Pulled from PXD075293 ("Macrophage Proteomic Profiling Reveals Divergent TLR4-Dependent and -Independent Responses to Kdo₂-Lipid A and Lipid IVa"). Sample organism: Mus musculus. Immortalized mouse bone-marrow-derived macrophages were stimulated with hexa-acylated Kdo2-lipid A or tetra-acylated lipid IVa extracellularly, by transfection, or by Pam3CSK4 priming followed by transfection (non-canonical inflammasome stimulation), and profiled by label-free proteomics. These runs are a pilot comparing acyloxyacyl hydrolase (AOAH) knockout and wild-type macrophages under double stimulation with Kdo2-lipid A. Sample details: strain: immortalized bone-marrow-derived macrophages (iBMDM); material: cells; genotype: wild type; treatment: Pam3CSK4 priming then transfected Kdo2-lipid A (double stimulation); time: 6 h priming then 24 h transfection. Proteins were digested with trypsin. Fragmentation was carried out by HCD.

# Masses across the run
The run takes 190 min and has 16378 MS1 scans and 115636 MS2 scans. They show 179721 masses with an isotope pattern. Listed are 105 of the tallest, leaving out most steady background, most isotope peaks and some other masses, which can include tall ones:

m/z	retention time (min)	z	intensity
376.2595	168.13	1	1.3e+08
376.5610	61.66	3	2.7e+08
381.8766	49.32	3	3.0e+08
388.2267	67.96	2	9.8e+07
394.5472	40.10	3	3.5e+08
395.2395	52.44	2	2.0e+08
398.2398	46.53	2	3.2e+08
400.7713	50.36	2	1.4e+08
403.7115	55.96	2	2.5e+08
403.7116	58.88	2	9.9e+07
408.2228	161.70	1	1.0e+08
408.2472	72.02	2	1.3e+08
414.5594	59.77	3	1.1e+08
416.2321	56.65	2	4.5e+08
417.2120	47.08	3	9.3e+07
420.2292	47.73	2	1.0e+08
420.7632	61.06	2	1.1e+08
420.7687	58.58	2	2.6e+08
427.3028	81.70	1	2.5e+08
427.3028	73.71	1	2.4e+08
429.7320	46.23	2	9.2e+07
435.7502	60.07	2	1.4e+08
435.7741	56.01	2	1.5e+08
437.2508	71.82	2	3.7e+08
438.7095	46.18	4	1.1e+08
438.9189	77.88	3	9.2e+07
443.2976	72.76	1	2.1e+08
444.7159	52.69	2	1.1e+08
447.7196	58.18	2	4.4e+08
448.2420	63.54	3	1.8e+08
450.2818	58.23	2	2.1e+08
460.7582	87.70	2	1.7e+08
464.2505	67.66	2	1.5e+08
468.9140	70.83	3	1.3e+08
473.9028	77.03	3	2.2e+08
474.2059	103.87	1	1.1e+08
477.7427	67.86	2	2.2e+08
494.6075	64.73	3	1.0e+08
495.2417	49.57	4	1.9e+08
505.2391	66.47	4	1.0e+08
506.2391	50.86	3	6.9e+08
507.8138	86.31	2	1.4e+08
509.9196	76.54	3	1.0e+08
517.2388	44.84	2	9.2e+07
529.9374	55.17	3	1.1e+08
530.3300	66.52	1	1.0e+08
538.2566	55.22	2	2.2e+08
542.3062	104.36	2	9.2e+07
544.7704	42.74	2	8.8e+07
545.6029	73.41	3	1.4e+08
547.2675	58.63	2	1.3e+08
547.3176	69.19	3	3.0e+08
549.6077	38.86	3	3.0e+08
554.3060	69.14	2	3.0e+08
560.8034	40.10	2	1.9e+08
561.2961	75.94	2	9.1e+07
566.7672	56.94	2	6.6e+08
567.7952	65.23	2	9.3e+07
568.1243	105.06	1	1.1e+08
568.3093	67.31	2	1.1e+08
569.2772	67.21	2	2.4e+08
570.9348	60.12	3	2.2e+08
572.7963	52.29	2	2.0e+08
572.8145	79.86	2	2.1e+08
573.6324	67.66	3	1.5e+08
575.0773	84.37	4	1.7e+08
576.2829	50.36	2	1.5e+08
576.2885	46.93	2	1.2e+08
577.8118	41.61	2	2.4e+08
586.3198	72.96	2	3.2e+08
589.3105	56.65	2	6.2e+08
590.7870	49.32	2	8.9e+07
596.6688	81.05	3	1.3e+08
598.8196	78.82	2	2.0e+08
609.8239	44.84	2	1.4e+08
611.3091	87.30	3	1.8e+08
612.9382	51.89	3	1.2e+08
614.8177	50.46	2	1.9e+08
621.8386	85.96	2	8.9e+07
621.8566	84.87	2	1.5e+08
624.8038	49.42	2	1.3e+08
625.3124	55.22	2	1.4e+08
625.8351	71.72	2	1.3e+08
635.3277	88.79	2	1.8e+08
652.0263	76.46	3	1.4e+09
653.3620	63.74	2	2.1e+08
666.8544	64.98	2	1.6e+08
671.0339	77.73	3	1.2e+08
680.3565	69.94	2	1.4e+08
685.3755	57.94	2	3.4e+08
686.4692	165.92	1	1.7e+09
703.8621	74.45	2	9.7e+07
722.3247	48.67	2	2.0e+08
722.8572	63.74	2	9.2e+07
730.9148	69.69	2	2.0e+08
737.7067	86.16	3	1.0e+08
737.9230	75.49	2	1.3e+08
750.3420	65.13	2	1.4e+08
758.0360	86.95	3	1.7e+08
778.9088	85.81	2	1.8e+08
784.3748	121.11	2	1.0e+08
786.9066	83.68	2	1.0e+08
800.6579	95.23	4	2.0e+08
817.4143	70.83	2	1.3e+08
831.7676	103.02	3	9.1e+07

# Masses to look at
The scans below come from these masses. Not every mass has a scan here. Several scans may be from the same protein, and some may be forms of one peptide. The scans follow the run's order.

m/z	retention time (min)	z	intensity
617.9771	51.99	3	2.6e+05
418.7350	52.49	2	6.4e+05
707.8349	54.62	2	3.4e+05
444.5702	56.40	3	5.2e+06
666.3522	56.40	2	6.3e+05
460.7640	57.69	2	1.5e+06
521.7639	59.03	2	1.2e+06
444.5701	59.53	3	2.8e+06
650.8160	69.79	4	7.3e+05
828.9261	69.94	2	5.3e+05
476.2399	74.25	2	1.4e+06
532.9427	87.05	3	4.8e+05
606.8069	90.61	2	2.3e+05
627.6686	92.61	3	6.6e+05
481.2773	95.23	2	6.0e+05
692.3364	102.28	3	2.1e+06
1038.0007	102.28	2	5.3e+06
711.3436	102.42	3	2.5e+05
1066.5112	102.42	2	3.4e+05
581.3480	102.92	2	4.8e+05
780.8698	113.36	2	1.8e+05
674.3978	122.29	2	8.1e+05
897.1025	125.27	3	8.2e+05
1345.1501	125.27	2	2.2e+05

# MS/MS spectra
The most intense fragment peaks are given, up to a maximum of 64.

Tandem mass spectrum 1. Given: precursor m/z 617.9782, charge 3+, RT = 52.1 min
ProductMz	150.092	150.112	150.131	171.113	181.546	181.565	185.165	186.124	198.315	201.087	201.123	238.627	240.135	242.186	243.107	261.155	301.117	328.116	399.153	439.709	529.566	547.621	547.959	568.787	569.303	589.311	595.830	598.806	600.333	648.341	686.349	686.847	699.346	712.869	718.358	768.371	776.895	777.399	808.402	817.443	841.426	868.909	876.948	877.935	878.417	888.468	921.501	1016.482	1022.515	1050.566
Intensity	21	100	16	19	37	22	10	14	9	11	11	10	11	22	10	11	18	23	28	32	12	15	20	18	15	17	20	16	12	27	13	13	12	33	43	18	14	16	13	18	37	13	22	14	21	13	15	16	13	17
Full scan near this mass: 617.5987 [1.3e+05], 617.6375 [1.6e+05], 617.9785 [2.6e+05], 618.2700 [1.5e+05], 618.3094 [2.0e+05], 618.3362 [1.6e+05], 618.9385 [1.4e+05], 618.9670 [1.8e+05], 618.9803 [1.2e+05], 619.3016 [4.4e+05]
Peptide matches:
1. VAEQEVQTIHEENVAR	90%
Peak assignments: [(598.806, "y10++"), (648.341, "y11++"), (712.869, "y12++"), (776.895, "y13++"), (841.426, "y14++"), (876.948, "y15++"), (171.113, "b2"), (699.346, "y6-H2O"), (768.371, "y13-NH3++"), (777.399, "y13++ M+1")]

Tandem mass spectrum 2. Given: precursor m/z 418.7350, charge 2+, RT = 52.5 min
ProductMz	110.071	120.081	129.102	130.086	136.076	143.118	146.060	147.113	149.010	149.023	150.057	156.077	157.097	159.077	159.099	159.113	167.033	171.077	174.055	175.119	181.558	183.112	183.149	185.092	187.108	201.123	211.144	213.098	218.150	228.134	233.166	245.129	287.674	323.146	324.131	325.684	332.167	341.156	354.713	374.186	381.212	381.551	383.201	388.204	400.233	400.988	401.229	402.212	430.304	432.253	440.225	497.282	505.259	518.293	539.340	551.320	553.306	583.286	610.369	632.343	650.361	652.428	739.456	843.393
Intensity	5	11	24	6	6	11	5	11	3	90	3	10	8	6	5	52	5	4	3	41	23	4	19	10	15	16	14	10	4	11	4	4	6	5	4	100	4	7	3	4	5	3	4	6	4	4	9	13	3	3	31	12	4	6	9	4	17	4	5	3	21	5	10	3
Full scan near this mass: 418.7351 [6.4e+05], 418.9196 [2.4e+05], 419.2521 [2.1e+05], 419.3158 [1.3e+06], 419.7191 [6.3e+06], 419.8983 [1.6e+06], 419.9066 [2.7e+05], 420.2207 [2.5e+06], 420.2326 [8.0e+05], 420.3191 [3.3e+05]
Peptide matches:
1. SVPLVQGH	99%
Peak assignments: [(156.077, "y1"), (213.098, "y2"), (341.156, "y3"), (440.225, "y4"), (553.306, "y5"), (650.361, "y6"), (325.684, "y6++"), (187.108, "b2"), (323.146, "y3-H2O"), (324.131, "y3-NH3"), (159.113, "a2"), (110.071, "Imm-H")]

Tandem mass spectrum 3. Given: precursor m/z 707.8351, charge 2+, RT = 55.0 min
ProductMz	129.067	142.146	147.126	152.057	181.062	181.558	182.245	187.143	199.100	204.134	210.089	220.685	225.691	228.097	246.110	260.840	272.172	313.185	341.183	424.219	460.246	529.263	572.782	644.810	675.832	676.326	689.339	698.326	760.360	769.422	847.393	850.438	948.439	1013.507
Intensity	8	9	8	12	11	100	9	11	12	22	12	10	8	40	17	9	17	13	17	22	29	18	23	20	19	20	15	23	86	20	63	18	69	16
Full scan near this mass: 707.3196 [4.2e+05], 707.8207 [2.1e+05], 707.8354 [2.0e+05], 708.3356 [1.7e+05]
Peptide matches:
1. GADSAYYQVGQAGK	80%
Peak assignments: [(204.134, "y2"), (460.246, "y5"), (850.438, "y8"), (1013.507, "y9"), (129.067, "b2")]

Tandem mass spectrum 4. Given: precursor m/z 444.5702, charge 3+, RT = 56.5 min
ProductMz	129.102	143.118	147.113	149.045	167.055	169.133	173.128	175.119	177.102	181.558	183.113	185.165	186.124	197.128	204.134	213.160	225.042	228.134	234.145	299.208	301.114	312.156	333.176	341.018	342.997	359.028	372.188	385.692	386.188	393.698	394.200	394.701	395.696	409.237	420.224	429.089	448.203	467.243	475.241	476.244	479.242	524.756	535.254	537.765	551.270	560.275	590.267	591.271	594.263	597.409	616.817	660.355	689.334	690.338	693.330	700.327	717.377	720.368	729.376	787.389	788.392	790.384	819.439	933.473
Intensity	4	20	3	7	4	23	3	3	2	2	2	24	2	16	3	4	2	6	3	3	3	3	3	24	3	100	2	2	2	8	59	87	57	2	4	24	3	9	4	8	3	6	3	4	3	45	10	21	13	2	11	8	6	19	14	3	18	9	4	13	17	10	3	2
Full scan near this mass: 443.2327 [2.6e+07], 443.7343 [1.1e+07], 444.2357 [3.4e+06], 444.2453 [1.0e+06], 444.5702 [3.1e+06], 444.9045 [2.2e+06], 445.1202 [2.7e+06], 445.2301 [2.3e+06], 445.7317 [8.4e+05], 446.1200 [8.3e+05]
Peptide matches:
1. VIADNVK[Carbamidomethyl]DWSK	85%
Peak assignments: [(147.113, "y1"), (234.145, "y2"), (420.224, "y3"), (535.254, "y4"), (720.368, "y5"), (819.439, "y6"), (933.473, "y7"), (467.243, "y7++"), (524.756, "y8++"), (560.275, "y9++"), (616.817, "y10++"), (213.160, "b2"), (129.102, "y1-H2O"), (551.270, "y9-H2O++"), (185.165, "a2")]

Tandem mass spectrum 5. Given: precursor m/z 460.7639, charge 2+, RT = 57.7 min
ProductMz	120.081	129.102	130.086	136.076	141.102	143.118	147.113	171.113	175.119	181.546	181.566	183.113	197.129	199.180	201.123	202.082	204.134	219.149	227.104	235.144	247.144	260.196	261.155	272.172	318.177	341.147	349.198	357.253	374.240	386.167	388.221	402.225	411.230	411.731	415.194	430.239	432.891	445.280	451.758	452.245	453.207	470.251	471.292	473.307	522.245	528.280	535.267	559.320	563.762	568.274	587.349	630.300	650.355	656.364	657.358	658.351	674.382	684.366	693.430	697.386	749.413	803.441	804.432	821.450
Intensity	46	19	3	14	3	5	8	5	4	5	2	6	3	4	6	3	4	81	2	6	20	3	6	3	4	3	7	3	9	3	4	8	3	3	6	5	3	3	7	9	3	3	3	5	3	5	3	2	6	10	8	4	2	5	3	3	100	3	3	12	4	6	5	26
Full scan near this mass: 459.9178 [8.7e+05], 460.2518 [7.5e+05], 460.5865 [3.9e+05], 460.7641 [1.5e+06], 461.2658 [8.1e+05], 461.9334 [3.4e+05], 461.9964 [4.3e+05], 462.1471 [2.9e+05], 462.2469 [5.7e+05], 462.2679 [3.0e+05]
Peptide matches:
1. VFSNVNLK	99%
Peak assignments: [(147.113, "y1"), (260.196, "y2"), (374.240, "y3"), (473.307, "y4"), (587.349, "y5"), (674.382, "y6"), (821.450, "y7"), (411.230, "y7++"), (247.144, "b2"), (129.102, "y1-H2O"), (130.086, "y1-NH3"), (657.358, "y6-NH3"), (803.441, "y7-H2O"), (804.432, "y7-NH3"), (402.225, "y7-H2O++"), (219.149, "a2"), (451.758, "precursor-H2O++"), (452.245, "precursor-NH3++"), (202.082, "internal-SN"), (415.194, "internal-SNVN"), (120.081, "Imm-F")]

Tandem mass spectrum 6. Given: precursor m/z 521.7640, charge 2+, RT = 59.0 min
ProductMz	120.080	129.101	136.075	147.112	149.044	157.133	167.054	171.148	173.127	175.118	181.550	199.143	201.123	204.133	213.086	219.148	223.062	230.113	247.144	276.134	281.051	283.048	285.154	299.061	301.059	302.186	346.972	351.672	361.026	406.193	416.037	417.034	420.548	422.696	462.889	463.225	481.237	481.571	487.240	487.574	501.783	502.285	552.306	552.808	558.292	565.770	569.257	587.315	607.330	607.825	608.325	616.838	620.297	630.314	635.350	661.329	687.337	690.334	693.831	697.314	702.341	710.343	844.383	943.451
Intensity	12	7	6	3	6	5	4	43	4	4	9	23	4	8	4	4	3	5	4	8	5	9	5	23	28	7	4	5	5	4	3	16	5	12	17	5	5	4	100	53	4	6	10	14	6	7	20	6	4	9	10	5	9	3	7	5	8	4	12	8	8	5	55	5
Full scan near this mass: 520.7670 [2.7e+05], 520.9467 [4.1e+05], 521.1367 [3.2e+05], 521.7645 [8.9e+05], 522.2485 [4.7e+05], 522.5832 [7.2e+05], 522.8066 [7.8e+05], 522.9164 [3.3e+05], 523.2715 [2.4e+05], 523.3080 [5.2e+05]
Peptide matches:
1. VVFQYSDGK	99%
Peak assignments: [(147.112, "y1"), (204.133, "y2"), (406.193, "y4"), (569.257, "y5"), (697.314, "y6"), (844.383, "y7"), (422.696, "y7++"), (943.451, "y8"), (199.143, "b2"), (129.101, "y1-H2O"), (463.225, "y8-H2O++"), (171.148, "a2"), (120.080, "Imm-F"), (136.075, "Imm-Y")]

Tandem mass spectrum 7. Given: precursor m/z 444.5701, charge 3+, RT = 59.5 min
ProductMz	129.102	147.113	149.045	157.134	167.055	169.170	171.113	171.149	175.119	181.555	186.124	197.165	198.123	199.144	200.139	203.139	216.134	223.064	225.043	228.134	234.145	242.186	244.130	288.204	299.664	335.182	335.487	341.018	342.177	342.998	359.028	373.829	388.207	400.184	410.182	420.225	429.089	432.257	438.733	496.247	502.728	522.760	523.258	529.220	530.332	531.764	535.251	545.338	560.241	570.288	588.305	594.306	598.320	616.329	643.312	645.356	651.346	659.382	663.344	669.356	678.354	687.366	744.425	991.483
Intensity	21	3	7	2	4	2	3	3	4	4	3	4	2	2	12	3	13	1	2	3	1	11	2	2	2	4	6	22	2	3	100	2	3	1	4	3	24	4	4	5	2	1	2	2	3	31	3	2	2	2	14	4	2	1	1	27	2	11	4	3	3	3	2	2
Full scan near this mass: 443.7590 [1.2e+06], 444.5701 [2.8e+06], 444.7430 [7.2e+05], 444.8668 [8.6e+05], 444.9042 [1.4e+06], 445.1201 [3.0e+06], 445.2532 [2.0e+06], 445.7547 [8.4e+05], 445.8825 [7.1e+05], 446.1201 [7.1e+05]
Same precursor as scan 4, but 3 min later. A modification may sit on another residue here, which would move the fragments between the two sites. Recurring here: scan 4's y1, y2, y3 and y4.
Peptide matches:
1. [Carbamidomethyl]-VIADNVKDWSK	90%
Peak assignments: [(147.113, "y1"), (234.145, "y2"), (420.225, "y3"), (535.251, "y4"), (663.344, "y5"), (438.733, "y7++"), (991.483, "y8"), (496.247, "y8++"), (531.764, "y9++"), (588.305, "y10++"), (570.288, "b5"), (669.356, "b6"), (216.134, "y2-H2O"), (522.760, "y9-H2O++"), (651.346, "b6-H2O"), (129.102, "a1"), (242.186, "a2"), (400.184, "internal-ADNV"), (523.258, "y9-H2O++ M+1")]

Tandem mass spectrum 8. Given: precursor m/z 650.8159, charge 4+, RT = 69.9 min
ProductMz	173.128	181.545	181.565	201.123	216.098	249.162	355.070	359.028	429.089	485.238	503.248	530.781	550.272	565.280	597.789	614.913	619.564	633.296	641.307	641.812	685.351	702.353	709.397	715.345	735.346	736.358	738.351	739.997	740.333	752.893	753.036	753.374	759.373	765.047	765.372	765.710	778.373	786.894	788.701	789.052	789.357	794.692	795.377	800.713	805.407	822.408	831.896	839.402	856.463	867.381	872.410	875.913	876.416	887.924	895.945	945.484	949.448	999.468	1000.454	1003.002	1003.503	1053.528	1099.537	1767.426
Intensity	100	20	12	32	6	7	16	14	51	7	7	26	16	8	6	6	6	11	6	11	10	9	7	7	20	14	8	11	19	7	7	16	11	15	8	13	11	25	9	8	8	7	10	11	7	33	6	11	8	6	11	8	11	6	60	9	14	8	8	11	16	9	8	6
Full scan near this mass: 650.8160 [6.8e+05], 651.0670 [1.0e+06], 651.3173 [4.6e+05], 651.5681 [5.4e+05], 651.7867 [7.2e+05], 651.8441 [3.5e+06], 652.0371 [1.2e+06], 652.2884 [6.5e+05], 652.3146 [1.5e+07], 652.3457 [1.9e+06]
Peptide matches:
1. SLSTTNVFAC[Carbamidomethyl]SDRP[Oxidation]TVIYSSNHK	35%
Peak assignments: [(735.346, "y6"), (875.913, "y15++"), (949.448, "y16++"), (633.296, "y16+++"), (800.713, "y21+++"), (201.123, "b2"), (685.351, "b7-H2O"), (173.128, "a2"), (876.416, "y15++ M+1")]

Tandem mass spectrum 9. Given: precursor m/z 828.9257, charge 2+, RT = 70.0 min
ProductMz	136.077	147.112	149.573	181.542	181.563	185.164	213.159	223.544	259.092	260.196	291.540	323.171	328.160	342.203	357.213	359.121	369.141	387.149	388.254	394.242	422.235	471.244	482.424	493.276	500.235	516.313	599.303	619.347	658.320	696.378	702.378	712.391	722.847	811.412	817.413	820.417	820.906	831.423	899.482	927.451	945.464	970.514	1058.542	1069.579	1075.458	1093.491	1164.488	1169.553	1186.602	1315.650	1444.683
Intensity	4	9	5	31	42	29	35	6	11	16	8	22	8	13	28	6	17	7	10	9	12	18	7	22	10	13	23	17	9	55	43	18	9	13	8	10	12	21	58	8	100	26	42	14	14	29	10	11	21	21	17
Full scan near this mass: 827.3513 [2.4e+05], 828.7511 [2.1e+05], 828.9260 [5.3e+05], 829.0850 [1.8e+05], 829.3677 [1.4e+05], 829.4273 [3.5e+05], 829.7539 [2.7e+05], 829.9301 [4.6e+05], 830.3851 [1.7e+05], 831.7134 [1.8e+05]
Peptide matches:
1. VLEEQINEGEQQLK	99%
Peak assignments: [(147.112, "y1"), (260.196, "y2"), (388.254, "y3"), (516.313, "y4"), (702.378, "y6"), (831.423, "y7"), (945.464, "y8"), (1058.542, "y9"), (1186.602, "y10"), (1315.650, "y11"), (658.320, "y11++"), (1444.683, "y12"), (722.847, "y12++"), (213.159, "b2"), (342.203, "b3"), (471.244, "b4"), (599.303, "b5"), (712.391, "b6"), (927.451, "y8-H2O"), (185.164, "a2"), (820.417, "precursor-NH3++"), (259.092, "internal-EE"), (369.141, "internal-EEQ-H2O"), (387.149, "internal-EEQ"), (500.235, "internal-LEEQ")]

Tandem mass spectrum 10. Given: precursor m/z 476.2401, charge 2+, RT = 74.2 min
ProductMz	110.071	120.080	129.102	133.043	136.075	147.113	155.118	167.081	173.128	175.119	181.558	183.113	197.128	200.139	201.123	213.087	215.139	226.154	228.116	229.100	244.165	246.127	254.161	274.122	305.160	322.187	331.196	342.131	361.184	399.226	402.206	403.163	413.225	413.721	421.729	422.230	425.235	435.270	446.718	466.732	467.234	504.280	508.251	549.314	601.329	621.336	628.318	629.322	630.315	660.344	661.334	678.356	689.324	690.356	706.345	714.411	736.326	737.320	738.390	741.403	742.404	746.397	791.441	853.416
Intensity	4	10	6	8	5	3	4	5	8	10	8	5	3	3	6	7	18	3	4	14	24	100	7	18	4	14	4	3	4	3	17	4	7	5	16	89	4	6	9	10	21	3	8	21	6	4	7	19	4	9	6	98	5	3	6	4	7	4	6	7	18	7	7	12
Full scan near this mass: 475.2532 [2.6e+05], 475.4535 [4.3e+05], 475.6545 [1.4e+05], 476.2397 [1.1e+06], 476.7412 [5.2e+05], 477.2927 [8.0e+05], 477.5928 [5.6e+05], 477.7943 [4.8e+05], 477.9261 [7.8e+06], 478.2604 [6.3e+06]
Peptide matches:
1. C[Carbamidomethyl]IENIFR	99%
Peak assignments: [(175.119, "y1"), (322.187, "y2"), (435.270, "y3"), (549.314, "y4"), (678.356, "y5"), (791.441, "y6"), (274.122, "b2"), (403.163, "b3"), (305.160, "y2-NH3"), (660.344, "y5-H2O"), (661.334, "y5-NH3"), (133.043, "a1"), (246.127, "a2"), (467.234, "precursor-H2O++"), (120.080, "Imm-F")]

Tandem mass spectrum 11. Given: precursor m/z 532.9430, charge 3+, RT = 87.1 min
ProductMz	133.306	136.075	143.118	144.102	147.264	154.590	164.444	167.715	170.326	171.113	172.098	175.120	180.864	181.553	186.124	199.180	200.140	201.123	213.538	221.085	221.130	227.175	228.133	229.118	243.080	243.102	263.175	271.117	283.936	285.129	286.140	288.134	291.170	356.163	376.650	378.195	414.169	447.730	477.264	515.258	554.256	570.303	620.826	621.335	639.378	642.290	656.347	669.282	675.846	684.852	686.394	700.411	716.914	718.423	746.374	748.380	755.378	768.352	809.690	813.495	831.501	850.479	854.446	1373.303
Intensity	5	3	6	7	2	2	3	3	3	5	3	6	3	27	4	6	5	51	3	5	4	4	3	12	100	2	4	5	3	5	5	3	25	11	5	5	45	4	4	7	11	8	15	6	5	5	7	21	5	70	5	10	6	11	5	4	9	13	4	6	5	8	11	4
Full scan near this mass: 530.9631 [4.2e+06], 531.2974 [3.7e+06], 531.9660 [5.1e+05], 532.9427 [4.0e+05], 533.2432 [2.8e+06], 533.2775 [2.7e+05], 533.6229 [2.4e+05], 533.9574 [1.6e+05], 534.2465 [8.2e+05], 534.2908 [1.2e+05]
Peptide matches:
1. DLGATWVVLGH[Carbamidomethyl]SER	50%
2. DLGATWVVLGHSE[Carbamidomethyl]R	25%
Peak assignments for the first candidate: [(175.120, "y1"), (642.290, "y5"), (755.378, "y6"), (378.195, "y6++"), (854.446, "y7"), (477.264, "y8++"), (570.303, "y9++"), (620.826, "y10++"), (656.347, "y11++"), (684.852, "y12++"), (229.118, "b2"), (286.140, "b3"), (675.846, "y12-H2O++"), (201.123, "a2")]

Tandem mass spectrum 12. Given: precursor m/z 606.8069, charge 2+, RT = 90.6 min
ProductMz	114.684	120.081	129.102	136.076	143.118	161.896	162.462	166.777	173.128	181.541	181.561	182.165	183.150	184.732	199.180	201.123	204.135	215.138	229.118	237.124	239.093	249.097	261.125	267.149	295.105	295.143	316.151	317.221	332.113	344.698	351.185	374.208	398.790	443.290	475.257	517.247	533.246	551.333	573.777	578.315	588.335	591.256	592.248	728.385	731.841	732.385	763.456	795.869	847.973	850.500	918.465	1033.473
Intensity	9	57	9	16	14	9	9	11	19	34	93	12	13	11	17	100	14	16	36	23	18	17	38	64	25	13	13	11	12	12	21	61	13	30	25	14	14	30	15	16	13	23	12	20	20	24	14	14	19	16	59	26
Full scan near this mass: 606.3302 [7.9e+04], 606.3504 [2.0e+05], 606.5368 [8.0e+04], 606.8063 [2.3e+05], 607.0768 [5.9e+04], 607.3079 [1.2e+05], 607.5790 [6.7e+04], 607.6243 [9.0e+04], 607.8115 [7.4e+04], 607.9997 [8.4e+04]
Peptide matches: none found

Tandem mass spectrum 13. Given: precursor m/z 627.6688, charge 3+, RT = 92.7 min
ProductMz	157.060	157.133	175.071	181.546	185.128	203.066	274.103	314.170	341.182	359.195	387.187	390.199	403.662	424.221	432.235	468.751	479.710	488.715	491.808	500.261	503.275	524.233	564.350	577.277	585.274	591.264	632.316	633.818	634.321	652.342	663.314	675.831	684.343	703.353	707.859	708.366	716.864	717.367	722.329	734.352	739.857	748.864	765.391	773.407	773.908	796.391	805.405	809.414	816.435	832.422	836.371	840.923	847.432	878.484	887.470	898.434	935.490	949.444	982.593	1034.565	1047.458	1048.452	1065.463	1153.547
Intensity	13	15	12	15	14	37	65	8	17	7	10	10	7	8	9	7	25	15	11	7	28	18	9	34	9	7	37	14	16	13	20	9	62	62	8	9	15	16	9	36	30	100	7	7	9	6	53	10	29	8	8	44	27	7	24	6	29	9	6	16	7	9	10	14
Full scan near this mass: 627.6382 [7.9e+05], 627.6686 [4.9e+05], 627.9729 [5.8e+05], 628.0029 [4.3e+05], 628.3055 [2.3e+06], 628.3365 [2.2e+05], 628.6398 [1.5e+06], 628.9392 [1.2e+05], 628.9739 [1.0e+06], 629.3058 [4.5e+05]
Peptide matches:
1. VSHALAEGLGVIAC[Carbamidomethyl]IGE[Carbamidomethyl]K	50%
2. VSHALAEGLGVIAC[Carbamidomethyl]IGEK[Carbamidomethyl]	25%
Peak assignments for the first candidate: [(390.199, "y3"), (663.314, "y5"), (734.352, "y6"), (847.432, "y7"), (424.221, "y7++"), (708.366, "b7"), (765.391, "b8"), (878.484, "b9"), (935.490, "b10"), (1034.565, "b11")]

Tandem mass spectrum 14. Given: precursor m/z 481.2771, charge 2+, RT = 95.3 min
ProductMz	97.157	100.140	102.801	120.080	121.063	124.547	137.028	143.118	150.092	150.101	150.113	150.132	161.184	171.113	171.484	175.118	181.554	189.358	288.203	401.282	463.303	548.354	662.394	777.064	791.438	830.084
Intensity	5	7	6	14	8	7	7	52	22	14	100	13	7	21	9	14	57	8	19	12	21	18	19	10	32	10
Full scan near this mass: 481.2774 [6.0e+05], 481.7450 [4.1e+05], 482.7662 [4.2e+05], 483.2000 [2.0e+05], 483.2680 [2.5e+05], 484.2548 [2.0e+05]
Peptide matches:
1. GLENFLLR	99%
Peak assignments: [(175.118, "y1"), (288.203, "y2"), (401.282, "y3"), (548.354, "y4"), (662.394, "y5"), (791.438, "y6"), (171.113, "b2"), (143.118, "a2"), (120.080, "Imm-F")]

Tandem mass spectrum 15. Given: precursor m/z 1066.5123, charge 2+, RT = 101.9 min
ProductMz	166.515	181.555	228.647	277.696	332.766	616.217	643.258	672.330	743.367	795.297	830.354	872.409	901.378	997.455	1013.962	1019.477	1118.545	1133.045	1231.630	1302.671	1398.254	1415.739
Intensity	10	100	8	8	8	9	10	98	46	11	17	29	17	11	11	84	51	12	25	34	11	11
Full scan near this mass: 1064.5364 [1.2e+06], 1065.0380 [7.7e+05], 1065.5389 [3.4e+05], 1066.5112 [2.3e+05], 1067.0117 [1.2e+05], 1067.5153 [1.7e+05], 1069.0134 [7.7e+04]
Peptide matches:
1. AEDNADTLALVFEAPNQE[Carbamidomethyl]K	65%
2. AEDNADTLALVFEAPNQEK[Carbamidomethyl]	5%
Peak assignments for the first candidate: [(672.330, "y5"), (743.367, "y6"), (872.409, "y7"), (1019.477, "y8"), (1118.545, "y9"), (1231.630, "y10"), (1302.671, "y11"), (1415.739, "y12"), (616.217, "b6"), (830.354, "b8")]

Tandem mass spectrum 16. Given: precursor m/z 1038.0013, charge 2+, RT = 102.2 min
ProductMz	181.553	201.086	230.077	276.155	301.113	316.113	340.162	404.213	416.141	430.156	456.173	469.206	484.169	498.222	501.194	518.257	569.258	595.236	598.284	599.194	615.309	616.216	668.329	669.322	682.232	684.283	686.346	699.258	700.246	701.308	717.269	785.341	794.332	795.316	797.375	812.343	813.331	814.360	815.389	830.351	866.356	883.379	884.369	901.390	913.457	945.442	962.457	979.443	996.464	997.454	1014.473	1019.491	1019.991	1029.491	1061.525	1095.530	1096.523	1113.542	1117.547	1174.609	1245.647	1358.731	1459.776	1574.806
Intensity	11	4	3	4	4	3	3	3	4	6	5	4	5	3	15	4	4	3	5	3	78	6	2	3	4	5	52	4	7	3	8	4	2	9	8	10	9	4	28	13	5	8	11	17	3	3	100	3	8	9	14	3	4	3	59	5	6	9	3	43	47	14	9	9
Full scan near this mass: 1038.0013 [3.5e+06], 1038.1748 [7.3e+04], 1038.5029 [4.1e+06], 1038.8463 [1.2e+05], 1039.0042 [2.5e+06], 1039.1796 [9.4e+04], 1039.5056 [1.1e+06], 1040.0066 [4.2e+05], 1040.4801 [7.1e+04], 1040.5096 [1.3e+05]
Peptide matches:
1. AEDNADTLALVFEAPNQEK	99%
Peak assignments: [(276.155, "y2"), (404.213, "y3"), (518.257, "y4"), (615.309, "y5"), (686.346, "y6"), (815.389, "y7"), (962.457, "y8"), (1061.525, "y9"), (1174.609, "y10"), (1245.647, "y11"), (1358.731, "y12"), (1459.776, "y13"), (1574.806, "y14"), (201.086, "b2"), (316.113, "b3"), (430.156, "b4"), (501.194, "b5"), (616.216, "b6"), (717.269, "b7"), (830.351, "b8"), (901.390, "b9"), (1014.473, "b10"), (1113.542, "b11"), (598.284, "y5-NH3"), (669.322, "y6-NH3"), (797.375, "y7-H2O"), (484.169, "b5-NH3"), (599.194, "b6-NH3"), (699.258, "b7-H2O"), (700.246, "b7-NH3"), (812.343, "b8-H2O"), (813.331, "b8-NH3"), (883.379, "b9-H2O"), (884.369, "b9-NH3"), (996.464, "b10-H2O"), (997.454, "b10-NH3"), (1095.530, "b11-H2O"), (1096.523, "b11-NH3"), (1029.491, "precursor-NH3++"), (230.077, "internal-DN"), (301.113, "internal-DNA"), (340.162, "internal-PNQ"), (416.141, "internal-DNAD"), (469.206, "internal-PNQE")]

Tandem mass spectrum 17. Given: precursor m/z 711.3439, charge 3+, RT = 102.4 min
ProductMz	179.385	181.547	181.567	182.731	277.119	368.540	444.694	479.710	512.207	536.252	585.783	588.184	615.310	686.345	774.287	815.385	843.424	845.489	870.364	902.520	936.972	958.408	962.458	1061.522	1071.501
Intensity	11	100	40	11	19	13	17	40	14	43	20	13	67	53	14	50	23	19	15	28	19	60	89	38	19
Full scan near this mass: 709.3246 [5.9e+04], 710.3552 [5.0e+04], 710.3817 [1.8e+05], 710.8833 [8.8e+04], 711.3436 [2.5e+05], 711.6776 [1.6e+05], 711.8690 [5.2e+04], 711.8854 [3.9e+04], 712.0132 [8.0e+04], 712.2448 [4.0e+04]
Peptide matches:
1. AE[Carbamidomethyl]DNADTLALVFEAPNQEK	10%
2. AEDNAD[Carbamidomethyl]TLALVFEAPNQEK	10%
3. AED[Carbamidomethyl]NADTLALVFEAPNQEK	10%
Peak assignments for the first candidate: [(615.310, "y5"), (686.345, "y6"), (815.385, "y7"), (962.458, "y8"), (1061.522, "y9"), (774.287, "b7"), (958.408, "b9"), (1071.501, "b10"), (277.119, "internal-FE")]

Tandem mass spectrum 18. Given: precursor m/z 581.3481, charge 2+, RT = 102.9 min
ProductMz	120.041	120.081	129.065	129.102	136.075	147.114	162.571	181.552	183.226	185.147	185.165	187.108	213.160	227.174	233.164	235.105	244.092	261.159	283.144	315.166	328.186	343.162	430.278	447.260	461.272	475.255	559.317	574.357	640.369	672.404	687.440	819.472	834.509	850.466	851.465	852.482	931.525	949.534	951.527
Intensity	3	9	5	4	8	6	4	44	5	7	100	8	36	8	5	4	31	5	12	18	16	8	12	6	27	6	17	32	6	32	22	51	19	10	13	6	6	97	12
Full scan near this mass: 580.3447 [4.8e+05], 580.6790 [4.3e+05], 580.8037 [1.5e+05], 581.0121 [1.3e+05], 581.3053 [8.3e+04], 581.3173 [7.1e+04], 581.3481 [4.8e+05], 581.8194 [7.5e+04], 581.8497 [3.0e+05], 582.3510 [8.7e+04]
Peptide matches:
1. LVDFLIGSGLK	99%
Peak assignments: [(147.114, "y1"), (461.272, "y5"), (574.357, "y6"), (687.440, "y7"), (834.509, "y8"), (949.534, "y9"), (213.160, "b2"), (328.186, "b3"), (475.255, "b4"), (129.102, "y1-H2O"), (931.525, "y9-H2O"), (185.165, "a2"), (447.260, "a4"), (227.174, "internal-LI"), (233.164, "internal-FL-CO"), (261.159, "internal-FL"), (315.166, "internal-IGSG"), (120.081, "Imm-F")]

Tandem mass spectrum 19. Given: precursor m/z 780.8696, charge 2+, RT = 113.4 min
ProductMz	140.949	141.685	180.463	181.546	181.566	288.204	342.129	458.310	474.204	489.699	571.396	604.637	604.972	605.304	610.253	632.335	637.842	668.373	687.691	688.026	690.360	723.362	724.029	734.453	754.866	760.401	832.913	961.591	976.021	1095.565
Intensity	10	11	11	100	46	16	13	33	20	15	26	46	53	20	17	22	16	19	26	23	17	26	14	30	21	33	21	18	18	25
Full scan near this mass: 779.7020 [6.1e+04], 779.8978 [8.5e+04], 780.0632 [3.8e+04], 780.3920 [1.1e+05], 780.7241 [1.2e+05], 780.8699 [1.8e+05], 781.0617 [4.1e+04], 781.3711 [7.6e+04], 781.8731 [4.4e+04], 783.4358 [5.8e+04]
Peptide matches:
1. LAC[Carbamidomethyl]EAEPTGQESLR	60%
Peak assignments: [(288.204, "y2"), (632.335, "y5"), (474.204, "b4")]

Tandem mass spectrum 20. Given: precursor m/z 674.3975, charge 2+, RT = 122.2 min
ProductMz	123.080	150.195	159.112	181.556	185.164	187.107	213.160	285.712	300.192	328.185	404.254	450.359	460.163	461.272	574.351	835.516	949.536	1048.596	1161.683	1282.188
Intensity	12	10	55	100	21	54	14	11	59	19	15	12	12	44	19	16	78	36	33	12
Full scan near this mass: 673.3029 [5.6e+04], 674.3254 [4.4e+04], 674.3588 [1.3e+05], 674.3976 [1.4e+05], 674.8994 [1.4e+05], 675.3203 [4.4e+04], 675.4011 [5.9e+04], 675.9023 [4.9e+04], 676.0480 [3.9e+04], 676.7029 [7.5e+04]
Compared with scan 18, this peptide measures about 186.10 Da heavier. Recurring here: scan 18's y5, y6 and y9.
Peptide matches:
1. SVLVDFLIGSGLK	99%
Peak assignments: [(404.254, "y4"), (461.272, "y5"), (574.351, "y6"), (949.536, "y9"), (1048.596, "y10"), (1161.683, "y11"), (187.107, "b2"), (300.192, "b3"), (159.112, "a2"), (185.164, "internal-VL-CO"), (213.160, "internal-VL"), (328.185, "internal-LVD")]

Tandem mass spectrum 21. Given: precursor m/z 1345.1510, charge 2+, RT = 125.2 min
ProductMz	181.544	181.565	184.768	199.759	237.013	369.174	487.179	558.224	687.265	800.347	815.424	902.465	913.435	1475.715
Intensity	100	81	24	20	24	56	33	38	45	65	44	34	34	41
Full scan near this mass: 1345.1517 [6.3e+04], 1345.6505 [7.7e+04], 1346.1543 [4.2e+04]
Peptide matches:
1. [Acetyl]-M[Oxidation]EPAAEILVDSPDVVYSPETIEAR	90%
Peak assignments: [(815.424, "y7"), (902.465, "y8"), (1475.715, "y13"), (487.179, "b4"), (558.224, "b5"), (687.265, "b6"), (800.347, "b7"), (913.435, "b8"), (369.174, "internal-EPAA")]

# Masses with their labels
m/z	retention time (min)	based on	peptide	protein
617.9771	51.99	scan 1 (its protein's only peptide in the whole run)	VAEQEVQTIHEENVAR	Rpap1 (rests on one peptide)
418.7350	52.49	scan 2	SVPLVQGH	Plpbp
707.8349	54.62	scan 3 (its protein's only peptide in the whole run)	GADSAYYQVGQAGK (uncertain)	Pikfyve, if the peptide is right (rests on one peptide)
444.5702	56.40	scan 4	VIADNVK[Carbamidomethyl]DWSK	Tpi1
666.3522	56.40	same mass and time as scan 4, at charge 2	VIADNVK[Carbamidomethyl]DWSK	Tpi1
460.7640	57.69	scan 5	VFSNVNLK	Ddb1
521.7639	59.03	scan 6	VVFQYSDGK	Ddb1
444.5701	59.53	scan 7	[Carbamidomethyl]-VIADNVKDWSK	Tpi1
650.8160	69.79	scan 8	SLSTTNVFAC[Carbamidomethyl]SDRP[Oxidation]TVIYSSNHK (only a guess)	Ddb1, if the peptide is right
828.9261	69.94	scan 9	VLEEQINEGEQQLK	Snx4
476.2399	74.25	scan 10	C[Carbamidomethyl]IENIFR	Isyna1
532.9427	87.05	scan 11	DLGATWVVLGH[Carbamidomethyl]SER (only a guess)	Tpi1, if the peptide is right
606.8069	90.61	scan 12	not assigned	-
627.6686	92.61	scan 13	VSHALAEGLGVIAC[Carbamidomethyl]IGE[Carbamidomethyl]K (only a guess)	Tpi1, if the peptide is right
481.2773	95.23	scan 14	GLENFLLR	Snx4
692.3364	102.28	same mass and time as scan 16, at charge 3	AEDNADTLALVFEAPNQEK	Pcna
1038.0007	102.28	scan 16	AEDNADTLALVFEAPNQEK	Pcna
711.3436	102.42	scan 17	AE[Carbamidomethyl]DNADTLALVFEAPNQEK (only a guess)	Pcna, if the peptide is right
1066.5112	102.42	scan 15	AEDNADTLALVFEAPNQE[Carbamidomethyl]K (uncertain)	Pcna, if the peptide is right
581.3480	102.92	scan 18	LVDFLIGSGLK	Isyna1
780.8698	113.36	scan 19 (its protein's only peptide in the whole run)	LAC[Carbamidomethyl]EAEPTGQESLR (uncertain)	Itgad, if the peptide is right (rests on one peptide)
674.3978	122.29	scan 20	SVLVDFLIGSGLK	Isyna1
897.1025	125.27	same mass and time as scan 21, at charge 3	[Acetyl]-M[Oxidation]EPAAEILVDSPDVVYSPETIEAR	Isyna1
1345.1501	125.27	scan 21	[Acetyl]-M[Oxidation]EPAAEILVDSPDVVYSPETIEAR	Isyna1

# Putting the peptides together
- Scans 5 and 6: 2 peptides of DNA damage-binding protein 1 (Ddb1, Q3U1J4). These scans cover residues 667-674 and 849-857 of its 1140 residues. Scan 8 may belong here too.
- Scans 9 and 14: 2 peptides of Sorting nexin-4 (Snx4, Q91YJ2). These scans cover residues 157-164 and 377-390 of its 450 residues.
- Scans 10, 18, 20 and 21: 4 peptides of Inositol-3-phosphate synthase 1 (Isyna1, Q9JHU9). These scans cover residues 1-24, 313-325 and 485-491 of its 557 residues.